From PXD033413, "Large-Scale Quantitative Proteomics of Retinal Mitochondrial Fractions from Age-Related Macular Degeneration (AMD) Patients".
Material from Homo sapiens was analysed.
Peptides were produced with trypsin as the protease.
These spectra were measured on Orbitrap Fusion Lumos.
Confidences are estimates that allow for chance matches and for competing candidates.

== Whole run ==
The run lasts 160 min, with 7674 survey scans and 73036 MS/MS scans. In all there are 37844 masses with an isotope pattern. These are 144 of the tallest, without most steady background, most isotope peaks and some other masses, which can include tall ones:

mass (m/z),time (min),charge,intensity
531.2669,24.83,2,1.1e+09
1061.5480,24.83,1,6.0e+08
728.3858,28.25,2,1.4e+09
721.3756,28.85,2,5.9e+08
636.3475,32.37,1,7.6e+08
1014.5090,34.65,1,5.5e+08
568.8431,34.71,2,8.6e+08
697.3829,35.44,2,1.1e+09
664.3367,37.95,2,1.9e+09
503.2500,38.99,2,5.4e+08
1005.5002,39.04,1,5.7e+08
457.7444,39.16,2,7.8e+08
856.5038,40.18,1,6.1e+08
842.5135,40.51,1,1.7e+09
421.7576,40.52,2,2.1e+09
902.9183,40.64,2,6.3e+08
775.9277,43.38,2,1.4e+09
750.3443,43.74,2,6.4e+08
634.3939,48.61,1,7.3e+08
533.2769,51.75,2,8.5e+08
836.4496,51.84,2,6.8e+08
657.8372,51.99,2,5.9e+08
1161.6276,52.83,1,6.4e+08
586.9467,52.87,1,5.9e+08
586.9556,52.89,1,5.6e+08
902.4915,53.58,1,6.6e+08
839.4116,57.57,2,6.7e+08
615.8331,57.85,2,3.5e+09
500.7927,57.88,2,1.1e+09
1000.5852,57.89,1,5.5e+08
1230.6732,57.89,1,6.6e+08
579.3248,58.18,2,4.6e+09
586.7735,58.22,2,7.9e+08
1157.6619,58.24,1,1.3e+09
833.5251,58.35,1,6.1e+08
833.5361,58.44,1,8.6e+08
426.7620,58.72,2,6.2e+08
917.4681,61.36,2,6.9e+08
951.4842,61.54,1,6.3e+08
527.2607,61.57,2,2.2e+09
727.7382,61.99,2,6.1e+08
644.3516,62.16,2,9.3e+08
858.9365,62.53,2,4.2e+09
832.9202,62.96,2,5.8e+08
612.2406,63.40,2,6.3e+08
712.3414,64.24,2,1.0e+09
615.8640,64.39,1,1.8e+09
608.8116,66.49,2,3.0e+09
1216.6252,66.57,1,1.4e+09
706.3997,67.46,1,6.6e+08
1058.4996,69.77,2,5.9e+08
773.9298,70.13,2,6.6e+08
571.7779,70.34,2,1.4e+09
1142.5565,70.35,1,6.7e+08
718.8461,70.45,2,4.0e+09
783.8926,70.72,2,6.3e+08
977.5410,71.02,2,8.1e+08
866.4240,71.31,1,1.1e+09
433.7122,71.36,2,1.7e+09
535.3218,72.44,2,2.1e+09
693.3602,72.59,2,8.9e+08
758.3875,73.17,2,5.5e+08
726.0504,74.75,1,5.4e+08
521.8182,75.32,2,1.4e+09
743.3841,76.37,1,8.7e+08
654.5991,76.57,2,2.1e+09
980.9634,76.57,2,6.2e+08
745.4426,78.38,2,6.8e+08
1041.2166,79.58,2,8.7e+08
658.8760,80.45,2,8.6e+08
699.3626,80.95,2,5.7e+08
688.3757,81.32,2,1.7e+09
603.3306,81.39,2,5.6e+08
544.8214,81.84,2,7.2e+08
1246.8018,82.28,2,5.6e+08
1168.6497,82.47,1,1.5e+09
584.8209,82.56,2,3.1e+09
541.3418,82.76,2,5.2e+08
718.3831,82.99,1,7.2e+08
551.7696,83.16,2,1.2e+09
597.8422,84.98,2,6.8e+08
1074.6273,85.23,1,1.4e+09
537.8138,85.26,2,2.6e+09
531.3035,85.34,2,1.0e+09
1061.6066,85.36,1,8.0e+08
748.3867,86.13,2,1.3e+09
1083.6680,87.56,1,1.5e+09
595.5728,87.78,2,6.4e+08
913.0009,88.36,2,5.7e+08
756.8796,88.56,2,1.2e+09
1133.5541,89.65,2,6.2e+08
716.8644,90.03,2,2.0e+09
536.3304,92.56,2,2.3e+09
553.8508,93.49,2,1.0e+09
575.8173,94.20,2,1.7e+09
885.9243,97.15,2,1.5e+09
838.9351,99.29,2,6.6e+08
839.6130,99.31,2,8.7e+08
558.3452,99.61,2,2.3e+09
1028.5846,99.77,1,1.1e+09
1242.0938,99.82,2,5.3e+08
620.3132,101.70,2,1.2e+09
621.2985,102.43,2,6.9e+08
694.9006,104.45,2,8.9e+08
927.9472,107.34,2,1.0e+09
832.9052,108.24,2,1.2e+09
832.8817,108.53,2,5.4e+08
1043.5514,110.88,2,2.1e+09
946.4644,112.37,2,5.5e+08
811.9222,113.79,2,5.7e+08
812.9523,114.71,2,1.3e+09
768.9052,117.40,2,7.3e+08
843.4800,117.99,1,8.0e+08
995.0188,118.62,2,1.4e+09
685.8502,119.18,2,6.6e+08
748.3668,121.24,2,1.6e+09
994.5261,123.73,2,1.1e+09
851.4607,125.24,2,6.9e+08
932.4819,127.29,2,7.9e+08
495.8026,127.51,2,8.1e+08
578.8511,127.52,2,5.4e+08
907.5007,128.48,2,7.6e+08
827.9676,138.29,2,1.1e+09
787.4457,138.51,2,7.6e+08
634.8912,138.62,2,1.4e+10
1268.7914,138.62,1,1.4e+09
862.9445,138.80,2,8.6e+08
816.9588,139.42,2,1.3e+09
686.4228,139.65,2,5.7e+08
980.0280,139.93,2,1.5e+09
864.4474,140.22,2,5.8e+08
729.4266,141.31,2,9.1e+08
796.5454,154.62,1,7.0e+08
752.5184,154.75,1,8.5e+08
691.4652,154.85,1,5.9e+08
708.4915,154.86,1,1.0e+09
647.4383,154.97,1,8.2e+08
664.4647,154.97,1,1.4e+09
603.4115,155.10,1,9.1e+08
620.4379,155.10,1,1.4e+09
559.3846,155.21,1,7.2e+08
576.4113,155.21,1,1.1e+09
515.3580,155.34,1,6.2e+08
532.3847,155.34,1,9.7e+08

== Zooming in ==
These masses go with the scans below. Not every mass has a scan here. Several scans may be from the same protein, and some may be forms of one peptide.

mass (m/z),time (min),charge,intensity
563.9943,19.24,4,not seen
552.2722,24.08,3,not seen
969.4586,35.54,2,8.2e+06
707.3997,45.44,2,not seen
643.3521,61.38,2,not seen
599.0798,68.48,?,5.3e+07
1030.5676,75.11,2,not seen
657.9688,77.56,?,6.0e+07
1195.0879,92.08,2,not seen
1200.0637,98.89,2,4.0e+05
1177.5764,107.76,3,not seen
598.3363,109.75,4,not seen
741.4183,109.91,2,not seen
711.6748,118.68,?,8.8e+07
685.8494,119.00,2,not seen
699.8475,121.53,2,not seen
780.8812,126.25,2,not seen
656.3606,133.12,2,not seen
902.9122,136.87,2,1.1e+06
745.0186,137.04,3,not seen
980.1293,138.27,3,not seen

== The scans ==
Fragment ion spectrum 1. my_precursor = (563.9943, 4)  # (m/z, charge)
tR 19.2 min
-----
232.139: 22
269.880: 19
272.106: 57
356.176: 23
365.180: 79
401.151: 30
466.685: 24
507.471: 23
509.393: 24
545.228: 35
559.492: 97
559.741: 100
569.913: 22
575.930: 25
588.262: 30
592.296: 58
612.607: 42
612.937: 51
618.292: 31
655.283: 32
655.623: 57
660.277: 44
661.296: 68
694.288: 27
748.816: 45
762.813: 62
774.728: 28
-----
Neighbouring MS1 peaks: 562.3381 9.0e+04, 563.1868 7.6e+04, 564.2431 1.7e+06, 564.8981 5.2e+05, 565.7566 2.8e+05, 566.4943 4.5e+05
Leading candidate: C[+39.9949]KEQC[+57.0215]SRPPTC[+57.0215]HHTSQEK
Confidence: tentative
From: NF-X1-type zinc finger protein NFXL1 (NFXL1, Q6ZNB6), if the peptide is right
Peak labels: 272.106 b2 | 356.176 y6-H2O^2+ | 365.180 y6^2+ | 401.151 b3 | 466.685 b7^2+ | 559.492 p-H2O^4+ | 559.741 p-NH3^4+ | 592.296 y5 | 661.296 y11^2+ | 694.288 b11^2+ | 762.813 b12^2+

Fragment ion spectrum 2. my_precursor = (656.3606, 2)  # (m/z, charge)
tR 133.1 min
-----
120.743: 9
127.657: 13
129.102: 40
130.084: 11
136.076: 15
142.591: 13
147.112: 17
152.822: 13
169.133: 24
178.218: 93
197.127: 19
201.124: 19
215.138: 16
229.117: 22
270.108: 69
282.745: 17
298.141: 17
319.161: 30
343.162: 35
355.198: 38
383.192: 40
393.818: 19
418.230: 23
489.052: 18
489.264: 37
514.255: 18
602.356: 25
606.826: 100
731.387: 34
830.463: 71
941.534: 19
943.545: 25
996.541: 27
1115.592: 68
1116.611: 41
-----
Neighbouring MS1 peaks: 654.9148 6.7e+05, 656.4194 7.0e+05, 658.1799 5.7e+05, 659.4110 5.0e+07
Leading candidate: VPGDIVEIAVGDK
Confidence: confident
From: Sarcoplasmic/endoplasmic reticulum calcium ATPase 2 (ATP2A2, P16615)
Peak labels: 129.102 y1-H2O | 130.084 y1-NH3 | 147.112 y1 | 169.133 a2 | 197.127 b2 | 201.124 int. DI-CO | 229.117 int. DI | 270.108 int. PGD | 319.161 y3 | 343.162 int. AVGD | 383.192 int. PGDI | 418.230 y4 | 489.264 y5 | 602.356 y6 | 606.826 y12^2+ | 731.387 y7 | 830.463 y8 | 943.545 y9 | 1115.592 y11

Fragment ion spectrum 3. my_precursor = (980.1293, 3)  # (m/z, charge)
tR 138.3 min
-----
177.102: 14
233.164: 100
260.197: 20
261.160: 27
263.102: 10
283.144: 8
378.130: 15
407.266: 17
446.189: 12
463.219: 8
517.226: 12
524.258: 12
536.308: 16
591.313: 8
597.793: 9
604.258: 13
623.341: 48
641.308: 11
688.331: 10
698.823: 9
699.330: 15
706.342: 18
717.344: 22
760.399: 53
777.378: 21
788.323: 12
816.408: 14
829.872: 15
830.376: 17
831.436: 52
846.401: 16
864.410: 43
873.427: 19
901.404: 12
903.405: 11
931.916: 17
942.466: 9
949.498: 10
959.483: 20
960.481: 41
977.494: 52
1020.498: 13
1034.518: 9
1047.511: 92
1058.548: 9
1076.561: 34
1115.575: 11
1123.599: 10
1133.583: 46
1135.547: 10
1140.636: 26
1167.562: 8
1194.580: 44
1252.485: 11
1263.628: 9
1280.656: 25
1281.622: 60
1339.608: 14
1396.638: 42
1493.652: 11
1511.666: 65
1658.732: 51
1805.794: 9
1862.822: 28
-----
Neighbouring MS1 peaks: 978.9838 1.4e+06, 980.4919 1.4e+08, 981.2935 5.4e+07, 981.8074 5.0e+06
Leading candidate: FISDKDASIVGFFDDSFSEAHSEFLK
Confidence: confident
From: Protein disulfide-isomerase A3 (PDIA3, P30101)
Peak labels: 233.164 a2 | 260.197 y2 | 261.160 b2 | 263.102 int. FD | 378.130 int. FDD | 407.266 y3 | 446.189 int. SDKD | 463.219 b4 | 524.258 y9^2+ | 536.308 y4 | 591.313 b5 | 597.793 y10^2+ | 623.341 y5 | 641.308 y11^2+ | 688.331 b6-H2O | 698.823 y12^2+ | 706.342 b6 | 760.399 y6 | 777.378 b7 | 829.872 y14^2+ | 830.376 y14^2+ isotope | 831.436 y7 | 846.401 b8-H2O | 864.410 b8 | 903.405 y15^2+ | 931.916 y16^2+ | 942.466 y8-H2O | 949.498 a9 | 959.483 b9-H2O | 960.481 y8 | 977.494 b9 | 1047.511 y9 | 1058.548 b10-H2O | 1076.561 b10 | 1115.575 b11-H2O | 1133.583 b11 | 1194.580 y10 | 1263.628 b12-NH3 | 1280.656 b12 | 1281.622 y11 | 1339.608 y24^2+ | 1396.638 y12 | 1493.652 y13-H2O | 1511.666 y13 | 1658.732 y14 | 1805.794 y15 | 1862.822 y16

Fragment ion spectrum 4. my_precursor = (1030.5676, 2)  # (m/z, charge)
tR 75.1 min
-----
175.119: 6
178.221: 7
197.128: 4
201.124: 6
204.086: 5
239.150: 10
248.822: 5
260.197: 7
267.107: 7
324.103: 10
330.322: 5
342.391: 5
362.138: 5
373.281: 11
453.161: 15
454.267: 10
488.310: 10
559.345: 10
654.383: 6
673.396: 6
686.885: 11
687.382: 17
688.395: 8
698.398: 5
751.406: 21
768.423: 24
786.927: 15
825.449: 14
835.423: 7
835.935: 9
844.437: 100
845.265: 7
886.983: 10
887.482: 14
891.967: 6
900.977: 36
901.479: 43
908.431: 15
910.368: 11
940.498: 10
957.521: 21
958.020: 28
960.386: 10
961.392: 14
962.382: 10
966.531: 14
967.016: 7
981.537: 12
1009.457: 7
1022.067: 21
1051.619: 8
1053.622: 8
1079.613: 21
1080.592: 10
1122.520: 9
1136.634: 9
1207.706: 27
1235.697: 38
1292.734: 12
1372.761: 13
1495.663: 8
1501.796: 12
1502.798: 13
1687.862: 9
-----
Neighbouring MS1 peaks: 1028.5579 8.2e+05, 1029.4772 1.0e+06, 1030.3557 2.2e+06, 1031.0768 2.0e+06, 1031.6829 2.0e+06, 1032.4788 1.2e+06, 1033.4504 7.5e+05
Leading candidate: VRAPMVNPTLGVHEADLLK
Confidence: confident
From: NAD(P) transhydrogenase, mitochondrial (NNT, Q13423)
Peak labels: 239.150 b2-NH3 | 260.197 y2 | 267.107 int. HE | 373.281 y3 | 488.310 y4 | 559.345 y5 | 654.383 b6 | 686.885 b13^2+ | 687.382 b13^2+ isotope | 688.395 y6 | 751.406 b14^2+ | 768.423 b7 | 786.927 b15^2+ | 825.449 y7 | 835.423 b16-H2O^2+ | 835.935 b16-NH3^2+ | 844.437 b16^2+ | 891.967 b17-H2O^2+ | 900.977 b17^2+ | 901.479 b17^2+ isotope | 957.521 b18^2+ | 958.020 b18^2+ isotope | 966.531 b9 | 981.537 y9 | 1022.067 p-NH3^2+ | 1051.619 a10 | 1079.613 b10 | 1136.634 b11 | 1207.706 a12 | 1235.697 b12 | 1292.734 y12 | 1372.761 b13 | 1501.796 b14 | 1502.798 b14 isotope | 1687.862 b16

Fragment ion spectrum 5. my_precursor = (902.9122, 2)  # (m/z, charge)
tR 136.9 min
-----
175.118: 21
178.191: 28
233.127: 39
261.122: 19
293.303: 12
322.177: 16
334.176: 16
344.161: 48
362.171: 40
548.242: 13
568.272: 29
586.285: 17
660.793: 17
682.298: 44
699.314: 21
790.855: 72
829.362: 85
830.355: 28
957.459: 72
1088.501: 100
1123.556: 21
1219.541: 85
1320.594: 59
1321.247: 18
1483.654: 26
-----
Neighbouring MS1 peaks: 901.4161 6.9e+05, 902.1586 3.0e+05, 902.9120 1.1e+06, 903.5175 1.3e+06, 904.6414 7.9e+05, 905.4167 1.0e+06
Leading candidate: [-17.0265]-QIPYTMMKFAC[+57.0215]FER
Confidence: confident
From: Solute carrier family 25 member 3 (SLC25A3, Q00325)
Peak labels: 175.118 y1 | 233.127 int. PY-CO | 261.122 int. PY | 322.177 b3 | 344.161 int. PYT-H2O | 362.171 int. PYT | 568.272 b5-H2O | 586.285 b5 | 660.793 y10^2+ | 682.298 y5 | 699.314 b6-H2O | 790.855 y12^2+ | 829.362 y6 | 830.355 b7-H2O | 957.459 y7 | 1088.501 y8 | 1219.541 y9 | 1320.594 y10 | 1483.654 y11

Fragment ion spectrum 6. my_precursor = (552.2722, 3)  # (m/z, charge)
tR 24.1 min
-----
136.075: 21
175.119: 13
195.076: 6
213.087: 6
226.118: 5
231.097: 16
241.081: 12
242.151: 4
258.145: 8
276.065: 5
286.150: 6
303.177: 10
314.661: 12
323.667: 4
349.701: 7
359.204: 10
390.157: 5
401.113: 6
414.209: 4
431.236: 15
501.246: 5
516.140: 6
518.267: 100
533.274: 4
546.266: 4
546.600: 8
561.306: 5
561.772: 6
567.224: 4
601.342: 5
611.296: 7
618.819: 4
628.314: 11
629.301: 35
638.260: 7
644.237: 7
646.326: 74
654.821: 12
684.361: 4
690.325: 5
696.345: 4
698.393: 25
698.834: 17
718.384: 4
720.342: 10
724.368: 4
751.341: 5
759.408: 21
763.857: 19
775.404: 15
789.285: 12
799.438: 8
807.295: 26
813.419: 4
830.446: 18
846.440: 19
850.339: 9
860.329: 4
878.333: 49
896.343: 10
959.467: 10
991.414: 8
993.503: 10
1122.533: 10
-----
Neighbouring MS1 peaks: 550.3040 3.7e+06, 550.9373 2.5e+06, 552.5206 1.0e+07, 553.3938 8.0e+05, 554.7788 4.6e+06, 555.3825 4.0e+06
Leading candidate: KSMSVYC[+57.0215]TPNKPSR
Confidence: confident
From: Sarcoplasmic/endoplasmic reticulum calcium ATPase 2 (ATP2A2, P16615)
Peak labels: 136.075 Imm-Y | 175.119 y1 | 349.701 y6^2+ | 359.204 y3 | 533.274 b5 | 546.266 p-H2O^3+ | 546.600 p-NH3^3+ | 561.772 y9^2+ | 601.342 y5 | 654.821 y11^2+ | 696.345 b6 | 698.393 y6 | 720.342 y12^2+ | 763.857 y13^2+ | 799.438 y7 | 959.467 y8 | 1122.533 y9
Probable co-eluting peptide: EEC[+57.0215]DKYALQSQQR, 3+, precursor 552.25. Ions: 303.177 y2 | 431.236 y3 | 518.267 y4 | 646.326 y5 | 759.408 y6 | 830.446 y7 | 896.343 b7 | 993.503 y8

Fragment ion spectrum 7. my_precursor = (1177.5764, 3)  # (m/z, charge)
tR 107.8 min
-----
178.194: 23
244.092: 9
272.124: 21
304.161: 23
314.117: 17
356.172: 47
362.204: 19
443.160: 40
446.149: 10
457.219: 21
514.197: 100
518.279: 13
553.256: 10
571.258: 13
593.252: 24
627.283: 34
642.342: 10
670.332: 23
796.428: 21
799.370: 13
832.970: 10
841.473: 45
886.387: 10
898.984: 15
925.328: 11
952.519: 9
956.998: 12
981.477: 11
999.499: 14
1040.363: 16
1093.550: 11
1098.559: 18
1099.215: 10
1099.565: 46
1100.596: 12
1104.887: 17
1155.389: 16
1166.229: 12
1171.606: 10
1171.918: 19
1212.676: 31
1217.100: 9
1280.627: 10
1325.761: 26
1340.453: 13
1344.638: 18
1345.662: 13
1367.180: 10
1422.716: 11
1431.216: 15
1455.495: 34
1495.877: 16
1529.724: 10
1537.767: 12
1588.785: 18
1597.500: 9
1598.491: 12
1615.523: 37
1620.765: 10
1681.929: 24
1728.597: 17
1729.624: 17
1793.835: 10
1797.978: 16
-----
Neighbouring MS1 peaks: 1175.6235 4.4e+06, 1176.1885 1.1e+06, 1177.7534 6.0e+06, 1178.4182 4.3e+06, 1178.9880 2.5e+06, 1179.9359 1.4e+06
Leading candidate: FAHTNVESLVNEYDDN[+0.9840]GEGIILFRPSHLTNK
Confidence: confident
From: Protein disulfide-isomerase A3 (PDIA3, P30101)
Peak labels: 244.092 int. GEG | 356.172 b3 | 362.204 y3 | 457.219 b4 | 553.256 b5-H2O | 571.258 b5 | 670.332 b6 | 796.428 y7 | 799.370 b7 | 832.970 y15-NH3^2+ | 841.473 y15^2+ | 898.984 y16^2+ | 952.519 y8 | 981.477 b9-H2O | 999.499 b9 | 1098.559 b10 | 1171.918 p-NH3^3+ | 1212.676 y10 | 1217.100 y21^2+ | 1325.761 y11 | 1422.716 y25-NH3^2+ | 1431.216 y25^2+ | 1495.877 y13 | 1537.767 y27^2+ | 1681.929 y15

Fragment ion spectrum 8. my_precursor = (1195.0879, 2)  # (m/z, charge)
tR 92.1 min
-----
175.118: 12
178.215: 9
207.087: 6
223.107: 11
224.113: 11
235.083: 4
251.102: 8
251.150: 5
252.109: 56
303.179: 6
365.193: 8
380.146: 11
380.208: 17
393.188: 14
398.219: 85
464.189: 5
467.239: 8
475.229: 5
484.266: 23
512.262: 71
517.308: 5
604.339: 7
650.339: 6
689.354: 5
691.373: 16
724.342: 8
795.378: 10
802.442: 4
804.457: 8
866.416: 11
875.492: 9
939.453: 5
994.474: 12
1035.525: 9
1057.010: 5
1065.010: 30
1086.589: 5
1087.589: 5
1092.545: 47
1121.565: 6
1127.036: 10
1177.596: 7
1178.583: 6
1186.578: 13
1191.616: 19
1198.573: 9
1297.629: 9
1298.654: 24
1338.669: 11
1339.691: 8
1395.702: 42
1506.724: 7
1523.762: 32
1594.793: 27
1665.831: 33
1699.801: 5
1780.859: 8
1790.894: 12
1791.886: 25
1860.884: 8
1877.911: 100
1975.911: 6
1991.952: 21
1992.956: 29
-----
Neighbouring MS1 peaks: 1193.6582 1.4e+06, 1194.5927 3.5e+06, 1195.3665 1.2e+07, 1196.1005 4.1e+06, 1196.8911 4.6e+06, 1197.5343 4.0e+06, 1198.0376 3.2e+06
Leading candidate: FLHNPDAAQGFVGC[+57.0215]ALSSTIQR
Confidence: confident
From: Methanethiol oxidase (SELENBP1, Q13228)
Peak labels: 175.118 y1 | 224.113 int. HN-CO | 251.150 int. LH | 252.109 int. HN | 303.179 y2 | 365.193 int. LHN | 380.208 b3-H2O | 398.219 b3 | 464.189 int. HNPD | 484.266 a4 | 512.262 b4 | 517.308 y4 | 604.339 y5 | 689.354 y13-H2O^2+ | 691.373 y6 | 724.342 b6 | 795.378 b7 | 804.457 y7 | 866.416 b8 | 875.492 y8 | 939.453 y18^2+ | 994.474 b9 | 1035.525 y9 | 1065.010 y20^2+ | 1092.545 y10 | 1121.565 y21^2+ | 1186.578 p-NH3^2+ | 1191.616 y11 | 1198.573 b11 | 1297.629 b12 | 1338.669 y12 | 1395.702 y13 | 1506.724 y14-NH3 | 1523.762 y14 | 1594.793 y15 | 1665.831 y16 | 1780.859 y17 | 1860.884 y18-NH3 | 1877.911 y18 | 1991.952 y19 | 1992.956 y19 isotope

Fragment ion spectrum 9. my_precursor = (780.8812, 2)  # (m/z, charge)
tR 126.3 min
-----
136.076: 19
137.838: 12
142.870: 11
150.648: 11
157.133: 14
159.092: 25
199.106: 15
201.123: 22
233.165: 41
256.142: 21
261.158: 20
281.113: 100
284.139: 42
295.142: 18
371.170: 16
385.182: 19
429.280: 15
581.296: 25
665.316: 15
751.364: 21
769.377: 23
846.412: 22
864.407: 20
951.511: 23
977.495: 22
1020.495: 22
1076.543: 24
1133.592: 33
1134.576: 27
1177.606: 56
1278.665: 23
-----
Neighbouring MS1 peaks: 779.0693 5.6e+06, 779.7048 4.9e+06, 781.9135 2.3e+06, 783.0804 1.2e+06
Relative to scan 3, the neutral mass is about 1377.62 Da lighter. Recurring here: that scan's b2, b8, b9, b10 and b11. Moved by the same mass: scan 3's y14 to 281.113 (y2 here).
Leading candidate: FISDKDASIVGFFD
Confidence: fairly confident
From: Protein disulfide-isomerase A3 (PDIA3, P30101)
Peak labels: 233.165 a2 | 261.158 b2 | 281.113 y2 | 846.412 b8-H2O | 864.407 b8 | 977.495 b9 | 1076.543 b10 | 1133.592 b11

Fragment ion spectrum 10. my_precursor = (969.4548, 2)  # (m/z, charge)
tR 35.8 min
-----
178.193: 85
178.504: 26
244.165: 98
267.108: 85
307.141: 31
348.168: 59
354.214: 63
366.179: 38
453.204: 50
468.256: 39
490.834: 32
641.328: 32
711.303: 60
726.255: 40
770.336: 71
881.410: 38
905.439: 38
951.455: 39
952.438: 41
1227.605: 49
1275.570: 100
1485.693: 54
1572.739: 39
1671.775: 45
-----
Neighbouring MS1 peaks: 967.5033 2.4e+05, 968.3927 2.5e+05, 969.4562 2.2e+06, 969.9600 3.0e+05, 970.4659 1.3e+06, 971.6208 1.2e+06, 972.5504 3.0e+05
Leading candidate: HEVSPLPC[+57.0215]HAVGPYSC[+57.0215]K
Confidence: fairly confident
From: NF-X1-type zinc finger protein NFXL1 (NFXL1, Q6ZNB6)
Peak labels: 267.108 b2 | 307.141 y2 | 348.168 b3-H2O | 366.179 b3 | 453.204 b4 | 711.303 y6 | 881.410 y8 | 1227.605 b11 | 1275.570 y11 | 1485.693 y13 | 1572.739 y14 | 1671.775 y15

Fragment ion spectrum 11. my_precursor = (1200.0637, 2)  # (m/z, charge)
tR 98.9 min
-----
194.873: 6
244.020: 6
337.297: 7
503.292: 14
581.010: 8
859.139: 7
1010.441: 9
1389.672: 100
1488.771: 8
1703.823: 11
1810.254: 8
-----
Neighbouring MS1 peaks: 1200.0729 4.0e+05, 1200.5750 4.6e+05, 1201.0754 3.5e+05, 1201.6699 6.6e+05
Leading candidate: YAFGQETNVPLNNFS[+27.9949]ADQVTR
Confidence: doubtful
From: NADH dehydrogenase [ubiquinone] 1 alpha subcomplex subunit 2 (NDUFA2, O43678), if the peptide is right
Peak labels: 503.292 y4 | 1010.441 b9 | 1389.672 y12 | 1488.771 y13 | 1703.823 y15

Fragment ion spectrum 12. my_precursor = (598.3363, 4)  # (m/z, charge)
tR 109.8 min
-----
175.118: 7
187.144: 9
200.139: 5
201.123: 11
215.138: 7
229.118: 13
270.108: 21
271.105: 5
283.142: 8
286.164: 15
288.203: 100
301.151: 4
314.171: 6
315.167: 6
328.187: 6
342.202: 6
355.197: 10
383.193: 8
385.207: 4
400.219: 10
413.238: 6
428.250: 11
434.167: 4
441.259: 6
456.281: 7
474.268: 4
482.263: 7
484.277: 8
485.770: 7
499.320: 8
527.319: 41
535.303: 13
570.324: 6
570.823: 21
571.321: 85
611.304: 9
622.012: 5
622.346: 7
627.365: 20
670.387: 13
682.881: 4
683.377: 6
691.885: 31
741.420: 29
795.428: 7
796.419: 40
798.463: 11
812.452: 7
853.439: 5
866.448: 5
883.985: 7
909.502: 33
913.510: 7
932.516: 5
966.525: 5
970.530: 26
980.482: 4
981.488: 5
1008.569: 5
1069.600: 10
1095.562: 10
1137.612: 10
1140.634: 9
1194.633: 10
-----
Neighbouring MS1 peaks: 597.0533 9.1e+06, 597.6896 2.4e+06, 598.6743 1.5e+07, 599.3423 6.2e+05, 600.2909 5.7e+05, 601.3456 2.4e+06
Leading candidate: AKDIVPGDIVEIAVGDKVPADIR
Confidence: confident
From: Sarcoplasmic/endoplasmic reticulum calcium ATPase 2 (ATP2A2, P16615)
Peak labels: 175.118 y1 | 200.139 b2 | 201.123 int. DI-CO | 229.118 int. DI | 270.108 int. PGD | 286.164 y5^2+ | 288.203 y2 | 301.151 int. GDK | 314.171 int. EIA | 315.167 b3 | 328.187 int. DIV | 342.202 int. IVE | 383.193 int. PGDI | 385.207 int. GDIV | 400.219 int. VGDK | 413.238 int. VEIA | 428.250 b4 | 456.281 int. KDIV | 474.268 y4 | 482.263 int. PGDIV | 485.770 y9^2+ | 499.320 a5 | 527.319 b5 | 535.303 y10^2+ | 570.823 y11^2+ | 571.321 y5 | 611.304 int. PGDIVE | 622.012 y18^3+ | 622.346 y18^3+ isotope | 627.365 y12^2+ | 670.387 y6 | 682.881 y13-H2O^2+ | 683.377 y13-NH3^2+ | 691.885 y13^2+ | 741.420 y14^2+ | 796.419 b8 | 883.985 y17^2+ | 909.502 b9 | 913.510 y8 | 932.516 y18^2+ | 970.530 y9 | 1008.569 b10 | 1069.600 y10 | 1137.612 b11 | 1140.634 y11

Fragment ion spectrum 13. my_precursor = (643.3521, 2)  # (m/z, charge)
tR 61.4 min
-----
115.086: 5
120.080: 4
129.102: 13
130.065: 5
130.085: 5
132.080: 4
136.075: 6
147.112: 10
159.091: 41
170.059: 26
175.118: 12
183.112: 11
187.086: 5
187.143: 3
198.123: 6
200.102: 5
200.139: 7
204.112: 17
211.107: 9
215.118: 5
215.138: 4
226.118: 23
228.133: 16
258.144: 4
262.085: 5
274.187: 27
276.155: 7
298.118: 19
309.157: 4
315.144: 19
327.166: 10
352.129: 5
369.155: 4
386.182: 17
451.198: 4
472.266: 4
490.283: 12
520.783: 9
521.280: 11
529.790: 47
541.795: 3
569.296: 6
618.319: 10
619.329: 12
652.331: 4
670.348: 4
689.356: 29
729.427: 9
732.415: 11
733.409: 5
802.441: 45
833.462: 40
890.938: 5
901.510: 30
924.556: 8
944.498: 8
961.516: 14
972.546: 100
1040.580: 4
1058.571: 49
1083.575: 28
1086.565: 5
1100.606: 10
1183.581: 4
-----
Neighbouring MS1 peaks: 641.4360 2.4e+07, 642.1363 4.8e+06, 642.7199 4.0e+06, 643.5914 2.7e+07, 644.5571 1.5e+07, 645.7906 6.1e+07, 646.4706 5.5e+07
Leading candidate: INPQTLETLEK
Confidence: confident
From: Beta,beta-carotene 15,15'-dioxygenase (BCO1, Q9HAY6)
Peak labels: 129.102 y1-H2O | 130.085 y1-NH3 | 147.112 y1 | 200.139 a2 | 211.107 b2-NH3 | 228.133 b2 | 258.144 y2-H2O | 276.155 y2 | 309.157 int. PQT-H2O | 327.166 int. PQT | 490.283 y4 | 520.783 y9-H2O^2+ | 521.280 y9-NH3^2+ | 529.790 y9^2+ | 569.296 int. PQTLE | 619.329 y5 | 732.415 y6 | 833.462 y7 | 944.498 y8-NH3 | 961.516 y8 | 1058.571 y9

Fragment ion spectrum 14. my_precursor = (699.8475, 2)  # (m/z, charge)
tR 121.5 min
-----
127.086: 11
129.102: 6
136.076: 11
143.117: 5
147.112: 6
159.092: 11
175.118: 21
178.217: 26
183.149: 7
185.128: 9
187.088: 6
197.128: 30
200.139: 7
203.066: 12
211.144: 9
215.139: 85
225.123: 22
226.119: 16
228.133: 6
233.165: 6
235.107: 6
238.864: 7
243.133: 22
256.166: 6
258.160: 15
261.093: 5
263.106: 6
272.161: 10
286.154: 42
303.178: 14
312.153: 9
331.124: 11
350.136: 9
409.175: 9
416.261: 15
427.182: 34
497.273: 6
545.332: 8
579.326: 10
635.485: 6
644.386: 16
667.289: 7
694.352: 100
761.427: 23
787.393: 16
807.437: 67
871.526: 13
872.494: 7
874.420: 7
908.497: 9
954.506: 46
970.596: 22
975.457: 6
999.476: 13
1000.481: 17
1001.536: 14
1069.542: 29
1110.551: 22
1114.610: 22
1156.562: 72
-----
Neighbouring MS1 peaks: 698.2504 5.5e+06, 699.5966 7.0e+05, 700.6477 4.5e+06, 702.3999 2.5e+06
Leading candidate: ELSDFIS[+27.9949]YLQR
Confidence: fairly confident
From: Protein disulfide-isomerase A3 (PDIA3, P30101)
Peak labels: 136.076 Imm-Y | 175.118 y1 | 203.066 int. SD | 215.139 a2 | 225.123 b2-H2O | 243.133 b2 | 286.154 y2-NH3 | 303.178 y2 | 312.153 b3-H2O | 350.136 int. SDF | 416.261 y3 | 427.182 b4-H2O | 579.326 y4 | 694.352 y5 | 807.437 y6 | 954.506 y7 | 1069.542 y8 | 1156.562 y9

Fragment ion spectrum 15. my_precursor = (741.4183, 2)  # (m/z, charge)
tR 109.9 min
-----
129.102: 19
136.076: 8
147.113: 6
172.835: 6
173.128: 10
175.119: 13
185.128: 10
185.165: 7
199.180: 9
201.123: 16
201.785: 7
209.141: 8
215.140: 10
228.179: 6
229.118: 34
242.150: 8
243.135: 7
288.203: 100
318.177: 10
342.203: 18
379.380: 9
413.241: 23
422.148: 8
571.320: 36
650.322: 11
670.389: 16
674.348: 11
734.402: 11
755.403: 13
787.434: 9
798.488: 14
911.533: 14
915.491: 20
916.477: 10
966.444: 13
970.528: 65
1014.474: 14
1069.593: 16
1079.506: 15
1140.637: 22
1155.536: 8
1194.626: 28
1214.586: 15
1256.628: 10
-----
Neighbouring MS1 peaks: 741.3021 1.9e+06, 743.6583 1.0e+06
Against scan 12, the neutral mass is about 908.49 Da lighter. The peaks in common include scan 12's y1, y2, y5, y6, y9, y10 and y11. Moved by the same mass: scan 12's b11 to 229.118 (b2 here).
Leading candidate: VEIAVGDKVPADIR
Confidence: confident
From: Sarcoplasmic/endoplasmic reticulum calcium ATPase 2 (ATP2A2, P16615)
Peak labels: 175.119 y1 | 185.128 int. IA | 201.123 a2 | 215.140 int. EI-CO | 229.118 b2 | 243.135 int. EI | 288.203 y2 | 342.203 b3 | 413.241 b4 | 571.320 y5 | 670.389 y6 | 798.488 y7 | 911.533 b9 | 970.528 y9 | 1069.593 y10 | 1140.637 y11 | 1194.626 b12

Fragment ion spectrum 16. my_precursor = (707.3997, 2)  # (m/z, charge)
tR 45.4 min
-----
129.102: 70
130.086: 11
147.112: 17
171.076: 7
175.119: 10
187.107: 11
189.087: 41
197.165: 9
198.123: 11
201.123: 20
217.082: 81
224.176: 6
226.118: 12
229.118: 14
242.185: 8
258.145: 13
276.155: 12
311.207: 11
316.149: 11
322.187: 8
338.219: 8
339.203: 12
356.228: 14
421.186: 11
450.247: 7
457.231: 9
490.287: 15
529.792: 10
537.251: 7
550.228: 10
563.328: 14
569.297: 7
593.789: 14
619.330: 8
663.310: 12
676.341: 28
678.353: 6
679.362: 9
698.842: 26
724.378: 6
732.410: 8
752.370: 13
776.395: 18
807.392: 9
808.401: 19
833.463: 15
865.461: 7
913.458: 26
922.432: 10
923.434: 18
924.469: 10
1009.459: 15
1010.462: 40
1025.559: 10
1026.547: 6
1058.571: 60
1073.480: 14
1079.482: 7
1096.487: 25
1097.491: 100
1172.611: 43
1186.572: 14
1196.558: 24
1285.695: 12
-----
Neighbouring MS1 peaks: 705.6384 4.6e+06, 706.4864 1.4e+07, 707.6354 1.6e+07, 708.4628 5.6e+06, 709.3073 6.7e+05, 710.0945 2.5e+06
Against scan 13, this peptide measures about 128.10 Da heavier. The peaks in common include that scan's y1, y2, y4, y5, y6, y7, y9 and y9^2+. Moved by the same mass: scan 13's b2 to 356.228 (b3 here).
Leading candidate: KINPQTLETLEK
Confidence: confident
From: Beta,beta-carotene 15,15'-dioxygenase (BCO1, Q9HAY6)
Peak labels: 129.102 y1-H2O | 130.086 y1-NH3 | 147.112 y1 | 224.176 b2-H2O | 242.185 b2 | 258.145 y2-H2O | 276.155 y2 | 338.219 b3-H2O | 339.203 b3-NH3 | 356.228 b3 | 490.287 y4 | 529.792 y9^2+ | 563.328 b5-H2O | 619.330 y5 | 732.410 y6 | 833.463 y7 | 1025.559 b9 | 1058.571 y9 | 1172.611 y10 | 1285.695 y11

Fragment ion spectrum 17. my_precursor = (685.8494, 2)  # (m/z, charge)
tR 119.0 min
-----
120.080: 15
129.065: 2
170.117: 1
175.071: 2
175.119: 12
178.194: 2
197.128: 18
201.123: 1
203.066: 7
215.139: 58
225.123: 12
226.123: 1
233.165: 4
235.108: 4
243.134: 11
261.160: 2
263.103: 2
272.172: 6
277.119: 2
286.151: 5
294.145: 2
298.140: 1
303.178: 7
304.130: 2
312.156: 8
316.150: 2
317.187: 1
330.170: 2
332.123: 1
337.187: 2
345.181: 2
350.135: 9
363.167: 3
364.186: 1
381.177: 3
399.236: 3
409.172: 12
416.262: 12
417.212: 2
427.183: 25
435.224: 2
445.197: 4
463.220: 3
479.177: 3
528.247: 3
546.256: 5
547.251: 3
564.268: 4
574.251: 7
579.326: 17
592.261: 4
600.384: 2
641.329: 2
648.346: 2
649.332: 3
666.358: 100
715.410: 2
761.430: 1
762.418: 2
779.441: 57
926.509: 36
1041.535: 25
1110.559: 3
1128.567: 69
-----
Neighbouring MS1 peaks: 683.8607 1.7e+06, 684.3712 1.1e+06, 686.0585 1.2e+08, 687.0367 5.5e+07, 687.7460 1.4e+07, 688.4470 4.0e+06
Relative to scan 14, the neutral mass is about 28.00 Da lighter. Shared peaks include that scan's b2, y1, y2, y3 and y4. Shifted by that mass: scan 14's y5 to 666.358, y6 to 779.441, y7 to 926.509, y8 to 1041.535, y9 to 1128.567.
Leading candidate: ELSDFISYLQR
Confidence: confident
From: Protein disulfide-isomerase A3 (PDIA3, P30101)
Peak labels: 120.080 Imm-F | 175.071 int. SD-CO | 175.119 y1 | 201.123 int. LS | 203.066 int. SD | 215.139 a2 | 225.123 b2-H2O | 233.165 int. FI-CO | 235.108 int. DF-CO | 243.134 b2 | 261.160 int. FI | 263.103 int. DF | 286.151 y2-NH3 | 298.140 int. LSD-H2O | 303.178 y2 | 312.156 b3-H2O | 316.150 int. LSD | 332.123 int. SDF-H2O | 350.135 int. SDF | 364.186 int. ISY | 399.236 y3-NH3 | 416.262 y3 | 427.183 b4-H2O | 445.197 b4 | 463.220 int. LSDF | 564.268 a5 | 574.251 b5-H2O | 579.326 y4 | 592.261 b5 | 648.346 y5-H2O | 649.332 y5-NH3 | 666.358 y5 | 761.430 y6-H2O | 762.418 y6-NH3 | 779.441 y6 | 926.509 y7 | 1041.535 y8 | 1110.559 y9-H2O | 1128.567 y9

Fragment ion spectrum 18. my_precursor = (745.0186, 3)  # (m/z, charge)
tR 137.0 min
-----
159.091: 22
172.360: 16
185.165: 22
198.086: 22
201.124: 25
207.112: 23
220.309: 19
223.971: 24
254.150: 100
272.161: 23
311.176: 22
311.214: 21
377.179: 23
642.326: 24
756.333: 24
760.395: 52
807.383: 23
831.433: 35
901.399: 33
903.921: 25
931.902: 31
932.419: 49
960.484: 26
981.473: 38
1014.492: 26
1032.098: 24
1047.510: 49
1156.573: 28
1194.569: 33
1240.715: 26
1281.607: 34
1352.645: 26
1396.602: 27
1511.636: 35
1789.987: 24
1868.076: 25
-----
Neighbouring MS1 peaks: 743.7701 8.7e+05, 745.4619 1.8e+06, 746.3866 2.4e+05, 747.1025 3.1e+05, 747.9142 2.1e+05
Relative to scan 3, the neutral mass is about 705.33 Da lighter. Shared peaks include that scan's y6, y7, y8, y9, y10, y11, y13 and y16^2+. Moved by the same mass: scan 3's b9 to 272.161 (b3 here).
Leading candidate: ASIVGFFDDSFSEAHSEFLK
Confidence: fairly confident
From: Protein disulfide-isomerase A3 (PDIA3, P30101)
Peak labels: 201.124 int. SI | 254.150 b3-H2O | 272.161 b3 | 756.333 y13^2+ | 760.395 y6 | 831.433 y7 | 931.902 y16^2+ | 960.484 y8 | 1047.510 y9 | 1194.569 y10 | 1281.607 y11 | 1511.636 y13

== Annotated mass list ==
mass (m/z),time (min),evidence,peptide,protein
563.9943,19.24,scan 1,C[+39.9949]KEQC[+57.0215]SRPPTC[+57.0215]HHTSQEK (only a guess),"NFXL1, if the peptide is right"
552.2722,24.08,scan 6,KSMSVYC[+57.0215]TPNKPSR,ATP2A2
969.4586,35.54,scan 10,HEVSPLPC[+57.0215]HAVGPYSC[+57.0215]K,NFXL1
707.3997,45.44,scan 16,KINPQTLETLEK,BCO1
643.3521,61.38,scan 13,INPQTLETLEK,BCO1
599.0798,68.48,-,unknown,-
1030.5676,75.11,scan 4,VRAPMVNPTLGVHEADLLK,NNT
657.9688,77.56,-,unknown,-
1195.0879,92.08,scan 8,FLHNPDAAQGFVGC[+57.0215]ALSSTIQR,SELENBP1
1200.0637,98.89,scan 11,YAFGQETNVPLNNFS[+27.9949]ADQVTR (only a guess),"NDUFA2, if the peptide is right"
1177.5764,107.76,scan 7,FAHTNVESLVNEYDDN[+0.9840]GEGIILFRPSHLTNK,PDIA3
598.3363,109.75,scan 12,AKDIVPGDIVEIAVGDKVPADIR,ATP2A2
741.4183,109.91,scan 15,VEIAVGDKVPADIR,ATP2A2
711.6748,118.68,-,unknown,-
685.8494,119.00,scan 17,ELSDFISYLQR,PDIA3
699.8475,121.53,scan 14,ELSDFIS[+27.9949]YLQR,PDIA3
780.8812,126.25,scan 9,FISDKDASIVGFFD,PDIA3
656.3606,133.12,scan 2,VPGDIVEIAVGDK,ATP2A2
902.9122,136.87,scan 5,[-17.0265]-QIPYTMMKFAC[+57.0215]FER,SLC25A3
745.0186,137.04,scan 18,ASIVGFFDDSFSEAHSEFLK,PDIA3
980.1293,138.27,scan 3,FISDKDASIVGFFDDSFSEAHSEFLK,PDIA3

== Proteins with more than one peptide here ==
- Scans 2, 6, 12 and 15: 4 peptides of Sarcoplasmic/endoplasmic reticulum calcium ATPase 2 (ATP2A2, P16615). These scans cover residues 142-164 and 492-505 of its 1042 residues.
- Scans 3, 7, 9, 14, 17 and 18: 5 peptides of Protein disulfide-isomerase A3 (PDIA3, P30101). These scans cover residues 148-173, 184-214 and 472-482 of its 505 residues.
- Scans 13 and 16: 2 peptides of Beta,beta-carotene 15,15'-dioxygenase (BCO1, Q9HAY6). These scans cover residues 146-157 of its 547 residues.